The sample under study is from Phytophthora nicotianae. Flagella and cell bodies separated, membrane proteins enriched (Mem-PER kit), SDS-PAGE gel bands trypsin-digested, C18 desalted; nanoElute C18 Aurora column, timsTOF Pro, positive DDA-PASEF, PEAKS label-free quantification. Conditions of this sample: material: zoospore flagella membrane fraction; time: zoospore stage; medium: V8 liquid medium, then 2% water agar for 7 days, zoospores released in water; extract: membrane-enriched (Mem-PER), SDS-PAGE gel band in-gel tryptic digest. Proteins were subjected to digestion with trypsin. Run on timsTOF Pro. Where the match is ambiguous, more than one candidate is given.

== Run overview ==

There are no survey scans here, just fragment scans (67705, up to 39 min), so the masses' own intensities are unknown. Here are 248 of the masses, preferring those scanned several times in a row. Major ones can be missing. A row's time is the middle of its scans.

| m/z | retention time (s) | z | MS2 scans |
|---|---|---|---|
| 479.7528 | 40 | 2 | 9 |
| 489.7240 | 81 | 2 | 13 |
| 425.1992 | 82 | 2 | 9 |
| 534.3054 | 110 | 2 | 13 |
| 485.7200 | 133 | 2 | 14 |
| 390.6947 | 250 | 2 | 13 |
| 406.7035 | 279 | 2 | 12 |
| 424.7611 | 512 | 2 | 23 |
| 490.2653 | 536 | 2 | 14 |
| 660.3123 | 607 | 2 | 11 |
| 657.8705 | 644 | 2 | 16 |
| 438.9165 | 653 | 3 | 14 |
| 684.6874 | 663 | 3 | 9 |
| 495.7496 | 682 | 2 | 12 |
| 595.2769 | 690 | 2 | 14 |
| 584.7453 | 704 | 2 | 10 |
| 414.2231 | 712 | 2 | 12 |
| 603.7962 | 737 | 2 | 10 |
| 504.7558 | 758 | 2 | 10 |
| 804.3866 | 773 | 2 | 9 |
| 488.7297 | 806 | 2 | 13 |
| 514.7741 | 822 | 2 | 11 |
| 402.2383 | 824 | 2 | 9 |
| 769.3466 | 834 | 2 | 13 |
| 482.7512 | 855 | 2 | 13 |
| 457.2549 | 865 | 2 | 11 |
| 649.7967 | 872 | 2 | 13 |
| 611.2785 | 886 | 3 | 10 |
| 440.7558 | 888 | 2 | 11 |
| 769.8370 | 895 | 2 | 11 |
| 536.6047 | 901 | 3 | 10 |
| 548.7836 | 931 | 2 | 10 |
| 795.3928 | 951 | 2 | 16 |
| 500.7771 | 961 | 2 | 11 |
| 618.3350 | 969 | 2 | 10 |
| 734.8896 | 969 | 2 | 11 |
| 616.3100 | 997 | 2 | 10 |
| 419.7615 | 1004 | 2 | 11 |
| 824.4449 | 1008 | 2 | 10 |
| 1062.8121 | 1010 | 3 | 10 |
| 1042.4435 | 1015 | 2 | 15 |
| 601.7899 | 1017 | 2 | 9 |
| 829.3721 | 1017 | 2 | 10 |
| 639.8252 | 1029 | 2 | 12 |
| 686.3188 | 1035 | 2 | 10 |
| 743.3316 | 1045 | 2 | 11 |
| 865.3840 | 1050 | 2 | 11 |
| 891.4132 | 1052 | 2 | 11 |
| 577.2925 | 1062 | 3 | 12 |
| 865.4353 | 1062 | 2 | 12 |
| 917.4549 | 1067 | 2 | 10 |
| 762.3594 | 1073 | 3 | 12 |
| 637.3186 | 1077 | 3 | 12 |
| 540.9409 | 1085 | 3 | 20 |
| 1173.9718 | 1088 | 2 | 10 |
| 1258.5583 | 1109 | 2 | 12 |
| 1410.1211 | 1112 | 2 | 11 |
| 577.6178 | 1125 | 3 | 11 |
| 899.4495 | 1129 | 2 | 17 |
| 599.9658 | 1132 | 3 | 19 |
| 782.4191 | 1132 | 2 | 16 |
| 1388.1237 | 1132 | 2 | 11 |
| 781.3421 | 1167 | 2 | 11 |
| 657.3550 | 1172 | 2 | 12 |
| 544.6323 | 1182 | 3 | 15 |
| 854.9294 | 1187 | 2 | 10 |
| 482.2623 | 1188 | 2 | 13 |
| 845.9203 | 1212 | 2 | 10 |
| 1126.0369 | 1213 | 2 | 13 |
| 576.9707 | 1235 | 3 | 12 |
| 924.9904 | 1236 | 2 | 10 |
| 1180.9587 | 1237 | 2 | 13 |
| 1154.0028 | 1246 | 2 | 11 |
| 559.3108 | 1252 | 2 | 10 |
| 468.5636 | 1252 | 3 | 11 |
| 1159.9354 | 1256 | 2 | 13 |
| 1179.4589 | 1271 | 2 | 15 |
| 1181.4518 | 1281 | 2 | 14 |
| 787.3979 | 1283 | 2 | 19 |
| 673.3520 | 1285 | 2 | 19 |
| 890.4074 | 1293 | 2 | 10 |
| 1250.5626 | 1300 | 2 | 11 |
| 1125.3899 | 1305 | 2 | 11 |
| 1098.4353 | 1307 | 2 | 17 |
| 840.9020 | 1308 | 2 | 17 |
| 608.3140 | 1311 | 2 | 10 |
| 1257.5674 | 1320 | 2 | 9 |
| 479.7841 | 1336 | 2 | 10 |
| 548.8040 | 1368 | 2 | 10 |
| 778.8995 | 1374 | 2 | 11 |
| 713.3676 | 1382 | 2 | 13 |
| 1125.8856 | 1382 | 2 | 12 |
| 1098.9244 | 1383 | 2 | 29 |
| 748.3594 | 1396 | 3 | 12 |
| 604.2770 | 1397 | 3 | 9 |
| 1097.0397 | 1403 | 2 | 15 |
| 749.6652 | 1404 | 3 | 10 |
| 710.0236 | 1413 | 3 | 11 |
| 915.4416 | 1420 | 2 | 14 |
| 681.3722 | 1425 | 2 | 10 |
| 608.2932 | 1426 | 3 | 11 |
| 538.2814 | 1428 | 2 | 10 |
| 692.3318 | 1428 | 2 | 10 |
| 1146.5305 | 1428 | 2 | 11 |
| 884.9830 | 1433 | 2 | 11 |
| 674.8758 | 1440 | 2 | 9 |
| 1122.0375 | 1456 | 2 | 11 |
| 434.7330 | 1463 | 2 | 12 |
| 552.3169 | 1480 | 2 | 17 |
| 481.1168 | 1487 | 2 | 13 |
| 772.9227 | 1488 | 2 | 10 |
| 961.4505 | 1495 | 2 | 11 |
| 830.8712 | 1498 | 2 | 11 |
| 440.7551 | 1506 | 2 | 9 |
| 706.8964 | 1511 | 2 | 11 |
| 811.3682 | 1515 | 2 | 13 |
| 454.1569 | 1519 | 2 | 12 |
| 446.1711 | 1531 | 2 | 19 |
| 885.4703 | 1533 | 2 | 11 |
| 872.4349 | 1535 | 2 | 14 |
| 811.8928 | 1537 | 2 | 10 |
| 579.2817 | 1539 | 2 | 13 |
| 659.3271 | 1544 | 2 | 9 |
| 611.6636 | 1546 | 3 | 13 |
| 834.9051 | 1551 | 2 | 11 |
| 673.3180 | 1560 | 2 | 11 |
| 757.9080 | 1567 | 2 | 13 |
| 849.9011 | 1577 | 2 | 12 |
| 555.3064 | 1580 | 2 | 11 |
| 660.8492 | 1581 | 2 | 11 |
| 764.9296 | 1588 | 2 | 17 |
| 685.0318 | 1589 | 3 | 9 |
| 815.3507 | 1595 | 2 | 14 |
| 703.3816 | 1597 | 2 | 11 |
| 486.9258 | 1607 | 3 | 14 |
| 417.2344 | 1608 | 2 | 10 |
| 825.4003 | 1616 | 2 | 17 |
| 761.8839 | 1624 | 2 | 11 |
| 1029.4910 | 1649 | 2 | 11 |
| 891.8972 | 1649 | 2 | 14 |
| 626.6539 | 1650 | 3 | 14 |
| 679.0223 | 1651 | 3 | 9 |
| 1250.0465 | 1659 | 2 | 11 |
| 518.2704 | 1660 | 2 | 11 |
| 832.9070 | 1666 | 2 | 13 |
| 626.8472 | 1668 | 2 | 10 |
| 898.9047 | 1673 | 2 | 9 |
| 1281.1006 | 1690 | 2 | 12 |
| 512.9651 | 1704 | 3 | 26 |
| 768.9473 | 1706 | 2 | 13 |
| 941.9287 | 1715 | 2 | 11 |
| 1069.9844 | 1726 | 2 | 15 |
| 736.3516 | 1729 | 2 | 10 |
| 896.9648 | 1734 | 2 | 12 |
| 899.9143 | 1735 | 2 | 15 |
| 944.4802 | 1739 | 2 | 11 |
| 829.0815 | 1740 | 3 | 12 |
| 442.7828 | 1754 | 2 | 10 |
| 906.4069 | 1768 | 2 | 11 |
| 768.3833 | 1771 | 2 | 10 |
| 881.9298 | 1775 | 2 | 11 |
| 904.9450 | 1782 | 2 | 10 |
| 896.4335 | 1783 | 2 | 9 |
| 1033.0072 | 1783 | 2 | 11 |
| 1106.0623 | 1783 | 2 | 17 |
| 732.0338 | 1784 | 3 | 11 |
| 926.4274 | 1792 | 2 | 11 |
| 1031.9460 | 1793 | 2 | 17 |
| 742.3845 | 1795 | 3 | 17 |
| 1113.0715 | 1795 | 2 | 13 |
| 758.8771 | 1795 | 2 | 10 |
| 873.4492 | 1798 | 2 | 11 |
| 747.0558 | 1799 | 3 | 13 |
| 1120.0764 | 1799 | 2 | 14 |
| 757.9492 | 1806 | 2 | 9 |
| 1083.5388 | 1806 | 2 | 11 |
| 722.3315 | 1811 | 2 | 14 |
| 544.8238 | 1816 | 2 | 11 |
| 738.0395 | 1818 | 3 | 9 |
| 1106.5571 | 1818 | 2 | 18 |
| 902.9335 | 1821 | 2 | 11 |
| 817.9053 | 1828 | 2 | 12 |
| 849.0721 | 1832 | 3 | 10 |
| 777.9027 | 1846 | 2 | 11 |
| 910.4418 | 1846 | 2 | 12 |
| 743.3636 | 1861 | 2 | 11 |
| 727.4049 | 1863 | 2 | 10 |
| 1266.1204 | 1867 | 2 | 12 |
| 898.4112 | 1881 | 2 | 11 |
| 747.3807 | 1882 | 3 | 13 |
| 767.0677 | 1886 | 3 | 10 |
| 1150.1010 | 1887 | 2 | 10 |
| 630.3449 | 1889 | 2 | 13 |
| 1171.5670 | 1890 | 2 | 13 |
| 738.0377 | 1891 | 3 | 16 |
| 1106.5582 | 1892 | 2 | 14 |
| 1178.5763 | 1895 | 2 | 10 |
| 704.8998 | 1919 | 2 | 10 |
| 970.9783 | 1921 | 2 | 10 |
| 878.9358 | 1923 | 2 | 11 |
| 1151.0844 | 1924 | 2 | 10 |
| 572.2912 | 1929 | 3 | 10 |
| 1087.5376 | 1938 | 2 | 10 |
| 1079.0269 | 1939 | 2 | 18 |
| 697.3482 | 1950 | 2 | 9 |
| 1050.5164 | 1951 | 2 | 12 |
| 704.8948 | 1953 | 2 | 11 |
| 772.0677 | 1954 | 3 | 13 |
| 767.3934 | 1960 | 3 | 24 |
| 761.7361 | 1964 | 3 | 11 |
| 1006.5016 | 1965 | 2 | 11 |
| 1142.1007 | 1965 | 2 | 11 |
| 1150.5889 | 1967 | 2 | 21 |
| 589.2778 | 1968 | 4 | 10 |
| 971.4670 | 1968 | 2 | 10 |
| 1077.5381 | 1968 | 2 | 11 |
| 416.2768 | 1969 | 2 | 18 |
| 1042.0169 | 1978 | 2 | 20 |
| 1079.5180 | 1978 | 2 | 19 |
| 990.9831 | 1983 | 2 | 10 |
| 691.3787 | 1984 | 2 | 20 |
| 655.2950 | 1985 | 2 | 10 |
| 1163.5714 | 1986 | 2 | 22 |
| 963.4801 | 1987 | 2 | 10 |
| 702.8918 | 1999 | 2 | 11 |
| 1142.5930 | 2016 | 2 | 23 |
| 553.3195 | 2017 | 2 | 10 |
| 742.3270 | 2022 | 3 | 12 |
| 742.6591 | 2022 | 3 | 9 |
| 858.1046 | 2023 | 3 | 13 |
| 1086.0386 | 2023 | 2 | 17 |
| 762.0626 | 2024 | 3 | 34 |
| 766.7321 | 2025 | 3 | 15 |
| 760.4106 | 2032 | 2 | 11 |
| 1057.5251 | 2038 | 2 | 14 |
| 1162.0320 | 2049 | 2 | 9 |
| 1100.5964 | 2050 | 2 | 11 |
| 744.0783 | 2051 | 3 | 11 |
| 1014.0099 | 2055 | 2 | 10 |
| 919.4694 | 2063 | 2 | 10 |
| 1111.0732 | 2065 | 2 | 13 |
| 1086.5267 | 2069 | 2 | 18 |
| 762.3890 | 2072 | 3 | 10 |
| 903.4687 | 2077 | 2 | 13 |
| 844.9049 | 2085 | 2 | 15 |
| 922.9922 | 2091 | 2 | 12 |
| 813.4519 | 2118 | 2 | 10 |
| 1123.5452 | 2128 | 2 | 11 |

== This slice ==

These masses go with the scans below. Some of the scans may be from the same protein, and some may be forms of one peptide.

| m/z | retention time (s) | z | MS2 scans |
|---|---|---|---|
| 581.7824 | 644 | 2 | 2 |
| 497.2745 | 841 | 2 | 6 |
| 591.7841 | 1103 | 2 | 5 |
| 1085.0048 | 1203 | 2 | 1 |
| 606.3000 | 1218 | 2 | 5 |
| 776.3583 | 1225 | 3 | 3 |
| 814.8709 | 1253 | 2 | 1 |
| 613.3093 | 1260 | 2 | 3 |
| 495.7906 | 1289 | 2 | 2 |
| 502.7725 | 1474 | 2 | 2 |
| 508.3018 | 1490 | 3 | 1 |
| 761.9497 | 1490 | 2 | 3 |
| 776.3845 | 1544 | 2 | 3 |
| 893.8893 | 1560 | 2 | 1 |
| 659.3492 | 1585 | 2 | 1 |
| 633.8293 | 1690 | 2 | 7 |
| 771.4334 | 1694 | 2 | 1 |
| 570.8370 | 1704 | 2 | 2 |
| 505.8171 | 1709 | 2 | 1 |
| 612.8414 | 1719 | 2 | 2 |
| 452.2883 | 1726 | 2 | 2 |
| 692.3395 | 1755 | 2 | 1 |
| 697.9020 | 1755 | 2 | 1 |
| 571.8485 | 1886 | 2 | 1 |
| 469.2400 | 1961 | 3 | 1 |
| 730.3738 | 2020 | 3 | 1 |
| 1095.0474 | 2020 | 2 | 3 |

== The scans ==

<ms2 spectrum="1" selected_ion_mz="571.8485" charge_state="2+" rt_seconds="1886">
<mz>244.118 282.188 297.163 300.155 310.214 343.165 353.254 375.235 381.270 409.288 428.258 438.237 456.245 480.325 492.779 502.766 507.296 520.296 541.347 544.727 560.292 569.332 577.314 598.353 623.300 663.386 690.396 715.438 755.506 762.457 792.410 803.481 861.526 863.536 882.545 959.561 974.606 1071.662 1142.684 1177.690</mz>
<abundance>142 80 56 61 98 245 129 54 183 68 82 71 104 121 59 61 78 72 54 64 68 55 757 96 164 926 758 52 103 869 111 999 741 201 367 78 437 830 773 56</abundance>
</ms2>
Leading candidate: APLVVGVFVNK (0.99)
From: Tryptophan biosynthesis protein TRP1 (TRP1, P24920)
Annotation:
int PLV 310.214
b5 480.325
y4 507.296
y6 663.386
y7 762.457
y8 861.526
b9 882.545
y9 974.606
y10 1071.662

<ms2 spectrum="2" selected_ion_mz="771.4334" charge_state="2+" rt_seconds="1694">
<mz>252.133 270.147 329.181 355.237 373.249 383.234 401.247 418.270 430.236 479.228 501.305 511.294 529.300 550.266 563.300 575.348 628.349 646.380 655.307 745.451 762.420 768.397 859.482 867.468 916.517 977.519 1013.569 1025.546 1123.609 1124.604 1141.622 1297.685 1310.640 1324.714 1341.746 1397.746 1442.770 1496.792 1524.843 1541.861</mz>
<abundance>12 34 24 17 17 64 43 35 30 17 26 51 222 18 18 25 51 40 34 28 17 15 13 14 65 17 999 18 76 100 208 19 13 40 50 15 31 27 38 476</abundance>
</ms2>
Leading candidate: VTSIQPGNVATDLVK (0.99)
From: NADP-dependent 3-hydroxy acid dehydrogenase YdfG (AM587_10010133, A0A0W8CN76)
Annotation:
b3-H2O 270.147
a4 373.249
b4-H2O 383.234
b4 401.247
a5 501.305
b5-H2O 511.294
b5 529.300
y5 575.348
y6 646.380
y7 745.451
precursor-H2O²⁺ 762.420
y8 859.482
y9 916.517
y10 1013.569
y11-H2O 1123.609
y11-NH3 1124.604
y11 1141.622
y13-NH3 1324.714
y13 1341.746
y14 1442.770
precursor 1541.861

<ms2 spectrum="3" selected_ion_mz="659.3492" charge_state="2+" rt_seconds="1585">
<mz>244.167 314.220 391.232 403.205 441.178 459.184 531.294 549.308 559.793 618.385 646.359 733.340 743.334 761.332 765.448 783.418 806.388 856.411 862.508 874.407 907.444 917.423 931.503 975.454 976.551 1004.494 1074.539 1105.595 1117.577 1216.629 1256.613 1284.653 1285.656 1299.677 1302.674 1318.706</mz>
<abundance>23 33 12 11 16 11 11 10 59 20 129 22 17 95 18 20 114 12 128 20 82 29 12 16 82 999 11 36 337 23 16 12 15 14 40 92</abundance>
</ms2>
Leading candidate: TVLPTC[Carbamidomethyl]PTGFPK (0.99)
From: Uncharacterized protein (AM587_10009344, W2NBK9)
Annotation:
y2 244.167
y3 391.232
y5-H2O 531.294
y5 549.308
y6 646.359
y7 806.388
y8 907.444
y9 1004.494
b10 1074.539
y10 1117.577
y11 1216.629

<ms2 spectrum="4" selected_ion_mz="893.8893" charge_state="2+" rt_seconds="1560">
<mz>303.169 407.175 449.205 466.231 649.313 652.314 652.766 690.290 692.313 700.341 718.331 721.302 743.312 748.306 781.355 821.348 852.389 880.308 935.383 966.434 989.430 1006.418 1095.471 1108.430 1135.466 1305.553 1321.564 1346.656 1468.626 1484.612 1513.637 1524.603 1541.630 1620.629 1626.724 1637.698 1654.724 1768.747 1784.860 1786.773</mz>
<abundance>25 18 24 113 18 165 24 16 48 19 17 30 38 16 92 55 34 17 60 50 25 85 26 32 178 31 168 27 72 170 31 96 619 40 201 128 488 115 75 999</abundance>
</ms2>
Leading candidate: GNNDKYENAEWYGIN (0.99)
From: Uncharacterized protein (AM587_10009344, W2NBK9)
Annotation:
y3 303.169
int WYG 407.175
y4-NH3 449.205
y4 466.231
y5 652.314
b11-NH3²⁺ 652.766
b6 692.313
y6 781.355
b7 821.348
y7 852.389
b8 935.383
y8 966.434
b9 1006.418
y9 1095.471
b10 1135.466
b11 1321.564
b12 1484.612
a13 1513.637
b13-NH3 1524.603
b13 1541.630
a14 1626.724
b14-NH3 1637.698
b14 1654.724
precursor 1786.773

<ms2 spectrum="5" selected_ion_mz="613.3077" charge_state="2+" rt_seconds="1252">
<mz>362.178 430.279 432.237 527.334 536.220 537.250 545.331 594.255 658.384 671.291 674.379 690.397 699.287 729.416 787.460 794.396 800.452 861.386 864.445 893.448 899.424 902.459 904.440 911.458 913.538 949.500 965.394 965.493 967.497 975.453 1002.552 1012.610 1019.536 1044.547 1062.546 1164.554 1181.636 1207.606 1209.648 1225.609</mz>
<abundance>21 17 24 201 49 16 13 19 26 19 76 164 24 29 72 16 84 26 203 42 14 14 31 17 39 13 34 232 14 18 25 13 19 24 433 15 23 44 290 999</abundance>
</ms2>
Leading candidate: YPTC[Propionamide]YPAALR (0.90)
From: Uncharacterized protein (AM587_10009344, W2NBK9)
Annotation:
y4 430.279
y5 527.334
b4 536.220
a5 671.291
y6 690.397
b5 699.287
y7 864.445
y8 965.493
y9 1062.546
precursor 1225.609

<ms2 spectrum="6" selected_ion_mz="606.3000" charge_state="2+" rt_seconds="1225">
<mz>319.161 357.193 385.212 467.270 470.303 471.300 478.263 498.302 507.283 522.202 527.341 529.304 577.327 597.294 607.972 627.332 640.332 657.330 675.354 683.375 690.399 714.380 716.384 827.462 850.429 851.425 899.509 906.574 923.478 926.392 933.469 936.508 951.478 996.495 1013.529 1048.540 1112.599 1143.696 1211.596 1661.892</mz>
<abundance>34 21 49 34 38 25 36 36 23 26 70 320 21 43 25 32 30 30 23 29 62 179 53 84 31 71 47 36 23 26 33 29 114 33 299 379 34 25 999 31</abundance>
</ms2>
Against scan 5, this peptide measures about 14.02 Da lighter. Shared peaks include scan 5's y6. Shifted by that mass: that scan's b4 to 522.202, y7 to 850.429, y8 to 951.478, y9 to 1048.540.
Leading candidate: YPTC[Carbamidomethyl]YPAALR (0.90)
From: Uncharacterized protein (AM587_10009344, W2NBK9)
Annotation:
b4 522.202
precursor-H2O²⁺ 597.294
y6 690.399
y7 850.429
y8-H2O 933.469
y8 951.478
y9 1048.540
precursor 1211.596
Likely also present: VVDALGQPIDGK, charge 2, m/z 606.34; its peaks: y3 319.161, b4 385.212, y5 529.304, b7 683.375, y7 714.380, y8 827.462, y10 1013.529, y11 1112.599

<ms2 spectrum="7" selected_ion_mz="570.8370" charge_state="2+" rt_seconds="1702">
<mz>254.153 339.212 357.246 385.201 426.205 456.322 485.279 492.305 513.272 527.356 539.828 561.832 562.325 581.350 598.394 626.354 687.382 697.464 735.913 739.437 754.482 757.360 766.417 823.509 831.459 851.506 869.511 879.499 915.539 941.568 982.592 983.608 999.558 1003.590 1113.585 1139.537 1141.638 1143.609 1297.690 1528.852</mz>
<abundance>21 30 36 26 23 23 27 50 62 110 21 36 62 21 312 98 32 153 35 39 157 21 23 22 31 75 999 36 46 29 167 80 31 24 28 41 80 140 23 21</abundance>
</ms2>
Leading candidate: GTLN[Deamidated]GVAAVLPK (0.99)
From: NADP-dependent 3-hydroxy acid dehydrogenase YdfG (AM587_10010133, A0A0W8CN76)
Annotation:
b3-H2O 254.153
y3 357.246
b5-H2O 426.205
y4 456.322
y5 527.356
precursor-H2O²⁺ 561.832
precursor-NH3²⁺ 562.325
y6 598.394
y7 697.464
y8 754.482
b9-H2O 766.417
y9 869.511
b10-H2O 879.499
y10 982.592

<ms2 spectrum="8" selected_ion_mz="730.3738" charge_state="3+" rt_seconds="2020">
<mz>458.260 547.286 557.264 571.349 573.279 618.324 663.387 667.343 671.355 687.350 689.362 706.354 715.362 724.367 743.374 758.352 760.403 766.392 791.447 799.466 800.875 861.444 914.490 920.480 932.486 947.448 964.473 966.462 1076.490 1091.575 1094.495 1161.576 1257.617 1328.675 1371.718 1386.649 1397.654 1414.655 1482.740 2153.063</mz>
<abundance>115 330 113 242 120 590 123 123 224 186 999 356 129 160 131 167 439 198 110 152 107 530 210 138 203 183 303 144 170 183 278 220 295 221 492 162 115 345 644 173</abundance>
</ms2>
Leading candidate: VGSTLIDIDVDEATAAATQGGGK (0.90)
From: Dihydrolipoamide acetyltransferase component of pyruvate dehydrogenase complex (L917_04039, W2LR07)
Annotation:
b5 458.260
y6 547.286
b6 571.349
y7 618.324
y8-H2O 671.355
y8 689.362
precursor-H2O³⁺ 724.367
y9-NH3 743.374
y9 760.403
b8 799.466
y17-H2O²⁺ 800.875
y10 861.444
b9 914.490
y11 932.486
y20-H2O²⁺ 964.473
b12 1257.617
b13 1328.675
b15-H2O 1482.740

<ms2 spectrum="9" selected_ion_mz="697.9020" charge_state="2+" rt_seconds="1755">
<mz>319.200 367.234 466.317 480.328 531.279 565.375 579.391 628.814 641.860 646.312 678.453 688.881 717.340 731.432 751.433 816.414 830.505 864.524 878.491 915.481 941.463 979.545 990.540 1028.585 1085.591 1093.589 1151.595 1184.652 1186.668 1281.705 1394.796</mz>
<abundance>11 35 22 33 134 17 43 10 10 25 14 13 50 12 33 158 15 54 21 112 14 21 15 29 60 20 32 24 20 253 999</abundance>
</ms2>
Leading candidate: IPVGLVVADPDTAK (0.99)
From: Uncharacterized protein (AM587_10009344, W2NBK9)
Annotation:
y3 319.200
b4 367.234
y5 531.279
int PVGLVV 565.375
b6 579.391
y6 646.312
b7 678.453
precursor-H2O²⁺ 688.881
y7 717.340
y8 816.414
b9 864.524
y9 915.481
y11 1085.591
y12 1184.652
y13 1281.705
precursor 1394.796

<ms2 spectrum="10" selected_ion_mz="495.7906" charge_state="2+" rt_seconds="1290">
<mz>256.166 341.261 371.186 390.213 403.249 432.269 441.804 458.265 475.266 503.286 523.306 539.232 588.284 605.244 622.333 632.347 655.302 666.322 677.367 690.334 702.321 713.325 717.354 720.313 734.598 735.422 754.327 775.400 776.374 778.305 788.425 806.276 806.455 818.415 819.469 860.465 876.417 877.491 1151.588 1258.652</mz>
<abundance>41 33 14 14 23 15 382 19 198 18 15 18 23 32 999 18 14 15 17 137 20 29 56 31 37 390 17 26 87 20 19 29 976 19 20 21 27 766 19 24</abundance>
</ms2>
Leading candidate: IAAIFTQAR (0.99)
From: Tryptophan biosynthesis protein TRP1 (TRP1, P24920)
Annotation:
b3 256.166
y4 475.266
y5 622.333
y6 735.422
y7 806.455
y8-NH3 860.465
y8 877.491

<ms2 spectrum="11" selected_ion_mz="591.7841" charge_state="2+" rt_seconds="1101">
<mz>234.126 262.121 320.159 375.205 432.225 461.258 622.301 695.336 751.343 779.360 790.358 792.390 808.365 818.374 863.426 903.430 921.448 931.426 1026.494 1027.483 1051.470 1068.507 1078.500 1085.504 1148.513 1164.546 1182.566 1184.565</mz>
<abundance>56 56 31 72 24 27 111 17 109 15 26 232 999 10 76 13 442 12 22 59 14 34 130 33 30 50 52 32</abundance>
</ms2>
Leading candidate: NFIGEC[Carbamidomethyl]SSIR (0.99)
From: Uncharacterized protein (AM587_10009344, W2NBK9)
Annotation:
a2 234.126
b2 262.121
b3 375.205
b4 432.225
y5 622.301
y6 751.343
y7-H2O 790.358
y7 808.365
y8-H2O 903.430
y8 921.448
y9 1068.507
precursor 1182.566

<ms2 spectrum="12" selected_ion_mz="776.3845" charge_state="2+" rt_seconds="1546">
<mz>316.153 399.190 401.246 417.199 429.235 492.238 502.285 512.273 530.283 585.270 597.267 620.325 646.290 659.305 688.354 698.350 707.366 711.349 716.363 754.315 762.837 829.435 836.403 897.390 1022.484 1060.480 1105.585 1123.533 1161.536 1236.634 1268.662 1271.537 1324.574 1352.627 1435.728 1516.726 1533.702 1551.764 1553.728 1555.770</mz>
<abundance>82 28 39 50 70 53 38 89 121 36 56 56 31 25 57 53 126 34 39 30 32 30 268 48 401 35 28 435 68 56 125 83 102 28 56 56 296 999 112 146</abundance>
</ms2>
Leading candidate: LSDITWESDTVASK (0.90)
From: Uncharacterized protein (AM587_10009344, W2NBK9)
Annotation:
b3 316.153
int SDIT 417.199
b4 429.235
b5-H2O 512.273
b5 530.283
y6 620.325
b6-H2O 698.350
y7 707.366
b6 716.363
y8 836.403
y9 1022.484
y10 1123.533
y11 1236.634
precursor 1551.764

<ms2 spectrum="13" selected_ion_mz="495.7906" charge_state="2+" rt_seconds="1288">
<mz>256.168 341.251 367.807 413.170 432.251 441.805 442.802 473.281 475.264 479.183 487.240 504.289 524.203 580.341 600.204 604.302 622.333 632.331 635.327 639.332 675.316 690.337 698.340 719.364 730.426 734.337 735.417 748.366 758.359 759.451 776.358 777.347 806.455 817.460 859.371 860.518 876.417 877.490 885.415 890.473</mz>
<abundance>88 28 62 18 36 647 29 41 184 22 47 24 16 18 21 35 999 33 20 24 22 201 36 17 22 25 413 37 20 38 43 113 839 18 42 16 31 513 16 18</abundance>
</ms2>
The same precursor as scan 10 and at about the same time. Recurring here: scan 10's b3, y4, y5, y6, y7 and y8.
Leading candidate: IAAIFTQAR (0.99)
From: Tryptophan biosynthesis protein TRP1 (TRP1, P24920)
Annotation:
b3 256.168
y4 475.264
y5 622.333
y6 735.417
y7 806.455
y8 877.490

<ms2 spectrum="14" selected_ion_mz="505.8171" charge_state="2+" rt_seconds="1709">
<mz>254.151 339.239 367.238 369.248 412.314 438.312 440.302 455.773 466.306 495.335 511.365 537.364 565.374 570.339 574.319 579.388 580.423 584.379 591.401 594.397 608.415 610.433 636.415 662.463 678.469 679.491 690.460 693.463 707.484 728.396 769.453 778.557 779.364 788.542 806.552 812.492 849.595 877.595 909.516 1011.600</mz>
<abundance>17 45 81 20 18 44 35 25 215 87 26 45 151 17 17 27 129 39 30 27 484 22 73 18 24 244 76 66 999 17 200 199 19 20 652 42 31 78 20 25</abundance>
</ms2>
Leading candidate: KIPVGLVVAD (0.99)
From: Uncharacterized protein (AM587_10009344, W2NBK9)
Annotation:
int PVG 254.151
b3 339.239
int IPVG 367.238
b4 438.312
int PVGLV 466.306
b5 495.335
int PVGLVV 565.374
a6 580.423
b6-NH3 591.401
b6 608.415
a7 679.491
b7-NH3 690.460
b7 707.484
y8 769.453
a8 778.557
b8-H2O 788.542
b8 806.552
a9 849.595
b9 877.595

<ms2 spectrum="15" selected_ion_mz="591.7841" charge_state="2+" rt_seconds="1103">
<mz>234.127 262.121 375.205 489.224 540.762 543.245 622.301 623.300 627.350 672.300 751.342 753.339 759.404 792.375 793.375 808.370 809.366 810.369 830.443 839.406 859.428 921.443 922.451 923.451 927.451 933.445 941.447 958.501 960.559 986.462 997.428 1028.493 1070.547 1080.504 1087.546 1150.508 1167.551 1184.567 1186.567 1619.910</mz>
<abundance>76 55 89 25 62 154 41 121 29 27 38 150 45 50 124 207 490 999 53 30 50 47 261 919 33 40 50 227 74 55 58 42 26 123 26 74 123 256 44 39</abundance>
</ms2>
Same precursor as scan 11 and at about the same time. The peaks in common include scan 11's b2, b3, y5, y6, y7 and y8.
Leading candidate: NFIGEC[Carbamidomethyl]SSIR (0.90)
From: Uncharacterized protein (AM587_10009344, W2NBK9)
Annotation:
a2 234.127
b2 262.121
b3 375.205
y5 622.301
y6 751.342
y7 808.370
y8 921.443

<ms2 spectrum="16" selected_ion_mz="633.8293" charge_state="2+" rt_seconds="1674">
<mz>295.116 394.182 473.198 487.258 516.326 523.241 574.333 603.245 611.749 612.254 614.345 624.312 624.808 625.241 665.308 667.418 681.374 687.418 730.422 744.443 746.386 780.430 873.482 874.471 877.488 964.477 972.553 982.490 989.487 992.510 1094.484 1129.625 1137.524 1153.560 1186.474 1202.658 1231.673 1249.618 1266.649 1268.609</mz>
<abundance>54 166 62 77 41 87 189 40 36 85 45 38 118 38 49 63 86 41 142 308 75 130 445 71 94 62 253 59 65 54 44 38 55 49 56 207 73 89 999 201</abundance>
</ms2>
Leading candidate: M[Oxidation]FVEGISQALR (0.99)
From: NADP-dependent 3-hydroxy acid dehydrogenase YdfG (AM587_10010133, A0A0W8CN76)
Annotation:
b2 295.116
b3 394.182
y5 574.333
y6 687.418
y7 744.443
y8 873.482
y9 972.553

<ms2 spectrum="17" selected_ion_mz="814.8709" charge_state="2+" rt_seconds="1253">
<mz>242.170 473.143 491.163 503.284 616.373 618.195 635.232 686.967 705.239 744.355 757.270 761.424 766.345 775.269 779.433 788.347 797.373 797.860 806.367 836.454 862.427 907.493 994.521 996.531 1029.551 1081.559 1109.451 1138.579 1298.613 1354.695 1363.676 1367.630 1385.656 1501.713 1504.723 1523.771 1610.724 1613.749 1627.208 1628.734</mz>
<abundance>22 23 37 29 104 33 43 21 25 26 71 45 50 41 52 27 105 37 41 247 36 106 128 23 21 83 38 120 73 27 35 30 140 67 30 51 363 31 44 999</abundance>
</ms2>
Leading candidate: ENSC[Carbamidomethyl]GSSAGYLENLK (0.99)
From: Endoglucanase A (AM587_10006847, A0A0W8CR80)
Annotation:
b4-H2O 473.143
b4 491.163
y4 503.284
y5 616.373
y6-H2O 761.424
b8-H2O 775.269
y6 779.433
y7 836.454
y8 907.493
y9 994.521
y10 1081.559
y11 1138.579
y12 1298.613
y13-H2O 1367.630
y13 1385.656
precursor 1628.734

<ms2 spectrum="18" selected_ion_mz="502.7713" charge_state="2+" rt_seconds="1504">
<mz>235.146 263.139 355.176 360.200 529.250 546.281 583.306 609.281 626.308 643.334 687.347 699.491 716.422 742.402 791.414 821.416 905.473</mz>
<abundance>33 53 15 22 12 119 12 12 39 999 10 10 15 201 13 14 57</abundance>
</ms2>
Leading candidate: VYVPWANR (0.99)
From: Ubiquinone biosynthesis protein COQ4 homolog, mitochondrial (L917_19417, W2K4F3)
Annotation:
a2 235.146
b2 263.139
int PWA 355.176
y3 360.200
y4-NH3 529.250
y4 546.281
y5-NH3 626.308
y5 643.334
y6 742.402
y7 905.473

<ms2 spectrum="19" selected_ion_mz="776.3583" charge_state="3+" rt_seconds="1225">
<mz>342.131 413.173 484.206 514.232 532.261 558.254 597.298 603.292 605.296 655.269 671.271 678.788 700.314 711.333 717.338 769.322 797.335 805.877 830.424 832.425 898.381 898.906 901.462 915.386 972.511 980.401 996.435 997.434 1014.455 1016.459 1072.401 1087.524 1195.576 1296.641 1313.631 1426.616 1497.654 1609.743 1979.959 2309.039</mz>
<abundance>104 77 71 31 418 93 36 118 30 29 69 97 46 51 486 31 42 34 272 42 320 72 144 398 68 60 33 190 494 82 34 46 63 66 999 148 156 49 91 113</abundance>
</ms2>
Leading candidate: SAGNEVNNEVPEDAAINAPC[Carbamidomethyl]QK (0.90)
From: Uncharacterized protein (AM587_10009344, W2NBK9)
Annotation:
int PED 342.131
int PEDAA 484.206
y4 532.261
b6 558.254
y5 603.292
b7-NH3 655.269
y6-NH3 700.314
y6 717.338
b8-NH3 769.322
y7 830.424
y8 901.462
b9 915.386
b10-H2O 996.435
b10-NH3 997.434
b10 1014.455
y10 1087.524
y12 1313.631
b14 1426.616
b15 1497.654

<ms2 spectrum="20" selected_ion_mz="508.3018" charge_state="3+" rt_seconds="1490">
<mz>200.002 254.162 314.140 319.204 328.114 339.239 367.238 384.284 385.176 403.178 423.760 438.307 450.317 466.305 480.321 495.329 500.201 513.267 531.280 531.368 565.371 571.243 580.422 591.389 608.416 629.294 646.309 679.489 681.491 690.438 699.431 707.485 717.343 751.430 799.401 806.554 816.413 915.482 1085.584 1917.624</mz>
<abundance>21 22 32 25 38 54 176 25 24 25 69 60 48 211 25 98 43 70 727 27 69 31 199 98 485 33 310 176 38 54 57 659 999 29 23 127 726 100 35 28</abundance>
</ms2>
Against scan 9, this peptide measures about 128.09 Da heavier. Shared peaks include scan 9's y5, y6, y7, y8, y9 and y11. Moved by the same mass: scan 9's b4 to 495.329 (b5 here), b6 to 707.485 (b7 here), b7 to 806.554 (b8 here).
Leading candidate: KIPVGLVVADPDTAK (0.99)
From: Uncharacterized protein (AM587_10009344, W2NBK9)
Annotation:
int DPD 328.114
b3 339.239
int IPVG 367.238
int PDTA 385.176
b4 438.307
int PVGLV 466.305
b5 495.329
y5-H2O 513.267
y5 531.280
int PVGLVV 565.371
a6 580.422
b6-NH3 591.389
b6 608.416
y6 646.309
a7 679.489
b7 707.485
y7 717.343
b8 806.554
y8 816.413
y9 915.482
y11 1085.584

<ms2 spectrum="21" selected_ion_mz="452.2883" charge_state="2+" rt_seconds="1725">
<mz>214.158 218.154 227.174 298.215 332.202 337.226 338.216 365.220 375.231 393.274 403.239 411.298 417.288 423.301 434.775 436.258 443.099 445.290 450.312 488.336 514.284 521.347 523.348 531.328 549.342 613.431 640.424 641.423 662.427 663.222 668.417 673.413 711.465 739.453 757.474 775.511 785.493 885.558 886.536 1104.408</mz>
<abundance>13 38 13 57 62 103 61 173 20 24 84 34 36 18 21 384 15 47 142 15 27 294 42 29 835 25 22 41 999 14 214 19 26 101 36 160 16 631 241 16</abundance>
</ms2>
Leading candidate: QIILAFAK (0.99)
From: Uncharacterized protein (AM587_10009344, W2NBK9)
Annotation:
a2 214.158
y2 218.154
int ILA 298.215
b3-H2O 337.226
y3 365.220
int LAFA 403.239
int IILA 411.298
y4 436.258
b4-H2O 450.312
b5-H2O 521.347
y5 549.342
y6 662.427
b6-H2O 668.417
b7-H2O 739.453
y7 775.511

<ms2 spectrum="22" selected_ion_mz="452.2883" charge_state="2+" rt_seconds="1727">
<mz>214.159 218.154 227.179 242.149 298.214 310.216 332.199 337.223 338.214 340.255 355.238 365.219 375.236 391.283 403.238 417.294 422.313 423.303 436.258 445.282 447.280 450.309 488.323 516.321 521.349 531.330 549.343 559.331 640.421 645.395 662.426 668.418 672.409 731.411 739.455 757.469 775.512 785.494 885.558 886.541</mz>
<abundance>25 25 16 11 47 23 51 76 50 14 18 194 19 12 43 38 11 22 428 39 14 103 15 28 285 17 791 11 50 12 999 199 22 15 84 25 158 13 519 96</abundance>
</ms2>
Same precursor as scan 21 and at about the same time. The peaks in common include scan 21's y2, y3, y4, y5, y6 and y7.
Leading candidate: QIILAFAK (0.99)
From: Uncharacterized protein (AM587_10009344, W2NBK9)
Annotation:
a2 214.159
y2 218.154
int II 227.179
b2 242.149
int ILA 298.214
int LAF 332.199
b3-H2O 337.223
b3-NH3 338.214
b3 355.238
y3 365.219
int LAFA 403.238
y4 436.258
int ILAF 445.282
b4-H2O 450.309
b5-H2O 521.349
y5 549.343
y6-NH3 645.395
y6 662.426
b6-H2O 668.418
b7-H2O 739.455
b7 757.469
y7 775.512

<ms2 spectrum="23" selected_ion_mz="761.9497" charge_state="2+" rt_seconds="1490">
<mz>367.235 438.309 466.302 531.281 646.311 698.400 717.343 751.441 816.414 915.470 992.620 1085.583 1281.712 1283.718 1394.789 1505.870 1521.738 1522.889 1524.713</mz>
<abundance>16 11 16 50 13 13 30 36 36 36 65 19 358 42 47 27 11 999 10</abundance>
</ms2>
Same neutral mass as scan 20, in a different charge state and at about the same time. Recurring here: that scan's b4, y5, y6, y7, y8, y9 and y11.
Leading candidate: KIPVGLVVADPDTAK (0.99)
From: Uncharacterized protein (AM587_10009344, W2NBK9)
Annotation:
int IPVG 367.235
b4 438.309
int PVGLV 466.302
y5 531.281
y6 646.311
y7 717.343
y8 816.414
y9 915.470
b10 992.620
y11 1085.583
y13 1281.712
y14 1394.789
precursor 1522.889

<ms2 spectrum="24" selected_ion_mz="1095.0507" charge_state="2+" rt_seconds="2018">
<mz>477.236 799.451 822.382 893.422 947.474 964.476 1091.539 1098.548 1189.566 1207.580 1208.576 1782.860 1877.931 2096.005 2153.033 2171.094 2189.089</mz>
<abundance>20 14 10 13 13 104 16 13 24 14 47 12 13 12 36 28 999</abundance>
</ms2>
Leading candidate: VGSTLIDIDVDEATAAATQGGGK (0.60)
From: Dihydrolipoamide acetyltransferase component of pyruvate dehydrogenase complex (L917_04039, W2LR07), if the peptide is right
Annotation:
b8 799.451
y20-H2O²⁺ 964.476
precursor 2189.089

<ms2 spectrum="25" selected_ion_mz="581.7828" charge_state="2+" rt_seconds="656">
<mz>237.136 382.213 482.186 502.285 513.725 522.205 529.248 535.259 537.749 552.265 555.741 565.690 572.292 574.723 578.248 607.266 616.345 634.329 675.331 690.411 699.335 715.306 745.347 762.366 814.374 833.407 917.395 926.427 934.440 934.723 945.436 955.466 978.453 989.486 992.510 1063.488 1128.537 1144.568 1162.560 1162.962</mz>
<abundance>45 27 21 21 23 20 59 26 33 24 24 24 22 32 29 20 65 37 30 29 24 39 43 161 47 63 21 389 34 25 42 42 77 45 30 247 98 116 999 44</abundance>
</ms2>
Leading candidate: VHYEVGEMAK (0.99)
From: Dihydrolipoamide acetyltransferase component of pyruvate dehydrogenase complex (L917_04039, W2LR07)
Annotation:
b2 237.136
b4 529.248
y5 535.259
y6 634.329
y7-H2O 745.347
b7 814.374
y8 926.427
b8 945.436
y9 1063.488
precursor 1162.560

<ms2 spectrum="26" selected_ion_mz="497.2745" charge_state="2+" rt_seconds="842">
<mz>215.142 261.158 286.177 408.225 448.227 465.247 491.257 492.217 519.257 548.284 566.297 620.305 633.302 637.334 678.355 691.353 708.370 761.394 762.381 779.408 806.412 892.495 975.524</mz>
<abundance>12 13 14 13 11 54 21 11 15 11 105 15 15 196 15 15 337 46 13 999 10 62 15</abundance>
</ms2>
Leading candidate: TLAAATGFNK (0.99)
From: Uncharacterized protein (AM587_10009344, W2NBK9)
Annotation:
b2 215.142
y2 261.158
b3 286.177
y3 408.225
y4-NH3 448.227
y4 465.247
y5-H2O 548.284
y5 566.297
y6-NH3 620.305
y6 637.334
y7-NH3 691.353
y7 708.370
y8-H2O 761.394
y8-NH3 762.381
y8 779.408
y9 892.495

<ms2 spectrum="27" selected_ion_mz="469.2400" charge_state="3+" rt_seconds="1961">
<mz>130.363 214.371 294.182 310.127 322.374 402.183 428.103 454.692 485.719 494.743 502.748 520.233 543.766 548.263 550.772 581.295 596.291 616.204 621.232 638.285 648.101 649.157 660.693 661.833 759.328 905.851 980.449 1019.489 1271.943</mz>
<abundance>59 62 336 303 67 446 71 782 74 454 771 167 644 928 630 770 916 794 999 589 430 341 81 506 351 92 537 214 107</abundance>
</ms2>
Leading candidate: no confident match

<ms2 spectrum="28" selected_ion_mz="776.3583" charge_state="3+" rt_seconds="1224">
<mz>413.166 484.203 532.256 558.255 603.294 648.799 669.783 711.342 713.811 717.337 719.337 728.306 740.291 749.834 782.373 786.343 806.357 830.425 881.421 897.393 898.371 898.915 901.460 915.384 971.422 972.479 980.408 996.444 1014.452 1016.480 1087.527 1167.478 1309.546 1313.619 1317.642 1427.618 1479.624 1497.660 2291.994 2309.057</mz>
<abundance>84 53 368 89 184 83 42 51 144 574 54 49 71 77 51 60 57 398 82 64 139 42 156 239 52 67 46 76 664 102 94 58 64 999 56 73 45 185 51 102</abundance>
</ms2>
Same precursor as scan 19 and at about the same time. Recurring here: that scan's b15, y4, y5, y6, y7, y8, y10 and y12.
Leading candidate: SAGNEVNNEVPEDAAINAPC[Carbamidomethyl]QK (0.99)
From: Uncharacterized protein (AM587_10009344, W2NBK9)
Annotation:
int PEDA 413.166
int PEDAA 484.203
y4 532.256
b6 558.255
y5 603.294
y12-NH3²⁺ 648.799
y6 717.337
b8 786.343
y7 830.425
y8 901.460
b9 915.384
b10-H2O 996.444
b10 1014.452
y10 1087.527
y12 1313.619
b15 1497.660

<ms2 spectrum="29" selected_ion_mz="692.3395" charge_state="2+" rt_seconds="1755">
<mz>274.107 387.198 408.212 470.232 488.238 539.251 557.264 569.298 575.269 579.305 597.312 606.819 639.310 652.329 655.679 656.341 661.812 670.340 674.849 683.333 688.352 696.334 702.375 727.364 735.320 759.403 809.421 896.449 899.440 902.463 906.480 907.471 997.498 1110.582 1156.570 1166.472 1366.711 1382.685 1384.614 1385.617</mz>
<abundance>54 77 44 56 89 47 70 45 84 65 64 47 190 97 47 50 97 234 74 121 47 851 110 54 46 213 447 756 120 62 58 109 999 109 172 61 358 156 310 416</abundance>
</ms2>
Leading candidate: DGTLTSLGFESTR (0.99)
From: Expansin-YoaJ (AM588_10009603, A0A0W8DA10)
Annotation:
b3 274.107
b5-H2O 470.232
b5 488.238
b6-H2O 557.264
b6 575.269
y11-H2O²⁺ 597.312
y5 639.310
b7-H2O 670.340
precursor-H2O²⁺ 683.333
b7 688.352
y6 696.334
b8-H2O 727.364
y7 809.421
y8 896.449
y9 997.498
y10 1110.582

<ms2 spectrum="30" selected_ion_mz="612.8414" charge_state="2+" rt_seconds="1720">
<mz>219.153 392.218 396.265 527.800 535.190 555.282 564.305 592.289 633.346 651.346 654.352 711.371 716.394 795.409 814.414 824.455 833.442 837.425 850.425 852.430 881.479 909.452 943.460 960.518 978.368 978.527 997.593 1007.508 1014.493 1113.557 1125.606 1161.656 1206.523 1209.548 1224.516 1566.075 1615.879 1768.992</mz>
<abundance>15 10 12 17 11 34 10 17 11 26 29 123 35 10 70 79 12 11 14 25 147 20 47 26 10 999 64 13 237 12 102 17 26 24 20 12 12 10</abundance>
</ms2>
Leading candidate: VFPGLGVYSASK (0.99)
From: NADP-dependent 3-hydroxy acid dehydrogenase YdfG (AM587_10010133, A0A0W8CN76)
Annotation:
a2 219.153
y4 392.218
y5 555.282
y6 654.352
y7 711.371
y8 824.455
y9 881.479
y10-H2O 960.518
y10 978.527
y11 1125.606
Likely also present: IVAEYDTFIR, charge 2, m/z 613.83; its peaks: y5 651.346, y6 814.414, y7 943.460, y8 1014.493

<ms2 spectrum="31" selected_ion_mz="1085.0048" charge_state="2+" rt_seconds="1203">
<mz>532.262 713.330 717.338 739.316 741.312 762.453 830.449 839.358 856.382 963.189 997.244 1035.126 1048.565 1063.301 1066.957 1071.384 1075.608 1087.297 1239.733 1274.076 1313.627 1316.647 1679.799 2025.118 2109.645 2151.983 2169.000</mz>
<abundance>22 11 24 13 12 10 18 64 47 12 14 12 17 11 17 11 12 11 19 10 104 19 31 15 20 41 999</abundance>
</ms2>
Against scan 19, this peptide measures about 158.06 Da lighter. Shared peaks include scan 19's y4, y6 and y12. Shifted by that mass: scan 19's b10 to 856.382 (b8 here).
Leading candidate: GNEVNNEVPEDAAINAPC[Carbamidomethyl]QK (0.60)
From: Uncharacterized protein (AM587_10009344, W2NBK9), if the peptide is right
Annotation:
y4 532.262
y6 717.338
b8-NH3 839.358
b8 856.382
y12 1313.627
precursor 2169.000

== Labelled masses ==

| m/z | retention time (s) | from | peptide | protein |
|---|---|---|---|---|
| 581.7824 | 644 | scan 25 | VHYEVGEMAK | Dihydrolipoamide acetyltransferase component of pyruvate dehydrogenase complex (W2LR07) |
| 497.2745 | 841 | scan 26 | TLAAATGFNK | Uncharacterized protein (W2NBK9) |
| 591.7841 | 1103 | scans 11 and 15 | NFIGEC[Carbamidomethyl]SSIR | Uncharacterized protein (W2NBK9) |
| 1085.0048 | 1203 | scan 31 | GNEVNNEVPEDAAINAPC[Carbamidomethyl]QK (uncertain) | Uncharacterized protein (W2NBK9), if the peptide is right |
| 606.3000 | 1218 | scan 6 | YPTC[Carbamidomethyl]YPAALR | Uncharacterized protein (W2NBK9) |
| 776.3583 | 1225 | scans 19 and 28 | SAGNEVNNEVPEDAAINAPC[Carbamidomethyl]QK | Uncharacterized protein (W2NBK9) |
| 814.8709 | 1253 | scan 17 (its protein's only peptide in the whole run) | ENSC[Carbamidomethyl]GSSAGYLENLK | Endoglucanase A (A0A0W8CR80) (rests on one peptide) |
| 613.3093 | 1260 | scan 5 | YPTC[Propionamide]YPAALR | Uncharacterized protein (W2NBK9) |
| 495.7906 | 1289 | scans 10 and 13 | IAAIFTQAR | TRP1 |
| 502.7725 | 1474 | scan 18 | VYVPWANR | Ubiquinone biosynthesis protein COQ4 homolog, mitochondrial (W2K4F3) |
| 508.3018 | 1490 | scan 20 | KIPVGLVVADPDTAK | Uncharacterized protein (W2NBK9) |
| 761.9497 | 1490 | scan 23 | KIPVGLVVADPDTAK | Uncharacterized protein (W2NBK9) |
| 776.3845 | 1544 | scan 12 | LSDITWESDTVASK | Uncharacterized protein (W2NBK9) |
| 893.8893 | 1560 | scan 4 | GNNDKYENAEWYGIN | Uncharacterized protein (W2NBK9) |
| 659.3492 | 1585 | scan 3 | TVLPTC[Carbamidomethyl]PTGFPK | Uncharacterized protein (W2NBK9) |
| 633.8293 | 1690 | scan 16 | M[Oxidation]FVEGISQALR | NADP-dependent 3-hydroxy acid dehydrogenase YdfG (A0A0W8CN76) |
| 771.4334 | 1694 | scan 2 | VTSIQPGNVATDLVK | NADP-dependent 3-hydroxy acid dehydrogenase YdfG (A0A0W8CN76) |
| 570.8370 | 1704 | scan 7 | GTLN[Deamidated]GVAAVLPK | NADP-dependent 3-hydroxy acid dehydrogenase YdfG (A0A0W8CN76) |
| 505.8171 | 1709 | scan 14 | KIPVGLVVAD | Uncharacterized protein (W2NBK9) |
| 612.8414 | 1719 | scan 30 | VFPGLGVYSASK | NADP-dependent 3-hydroxy acid dehydrogenase YdfG (A0A0W8CN76) |
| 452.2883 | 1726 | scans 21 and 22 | QIILAFAK | Uncharacterized protein (W2NBK9) |
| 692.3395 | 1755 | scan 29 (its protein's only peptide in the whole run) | DGTLTSLGFESTR | Expansin-YoaJ (A0A0W8DA10) (rests on one peptide) |
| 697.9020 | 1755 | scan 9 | IPVGLVVADPDTAK | Uncharacterized protein (W2NBK9) |
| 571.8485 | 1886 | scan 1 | APLVVGVFVNK | TRP1 |
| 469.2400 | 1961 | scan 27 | no label | - |
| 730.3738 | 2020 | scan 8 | VGSTLIDIDVDEATAAATQGGGK | Dihydrolipoamide acetyltransferase component of pyruvate dehydrogenase complex (W2LR07) |
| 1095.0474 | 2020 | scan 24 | VGSTLIDIDVDEATAAATQGGGK (uncertain) | Dihydrolipoamide acetyltransferase component of pyruvate dehydrogenase complex (W2LR07), if the peptide is right |

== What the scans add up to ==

- Scans 1, 10 and 13: 2 peptides of Tryptophan biosynthesis protein TRP1 (TRP1, P24920). These scans cover residues 355-365 and 453-461 of its 531 residues.
- Scans 2, 7, 16 and 30: 4 peptides of NADP-dependent 3-hydroxy acid dehydrogenase YdfG (AM587_10010133, A0A0W8CN76). These scans cover residues 375-386, 406-428 and 438-452 of its 511 residues.
- Scans 3, 4, 5, 6, 9, 11, 12, 14, 15, 19, 20, 21, 22, 23, 26 and 28: 11 peptides of Uncharacterized protein (AM587_10009344, W2NBK9). These scans cover residues 132-141, 146-153, 161-182, 190-214, 228-242, 253-262 and 395-420 of its 504 residues. Scan 31 may belong here too.
- Scans 8 and 25: 2 peptides of Dihydrolipoamide acetyltransferase component of pyruvate dehydrogenase complex (L917_04039, W2LR07). These scans cover residues 89-121 of its 482 residues. Scan 24 may belong here too.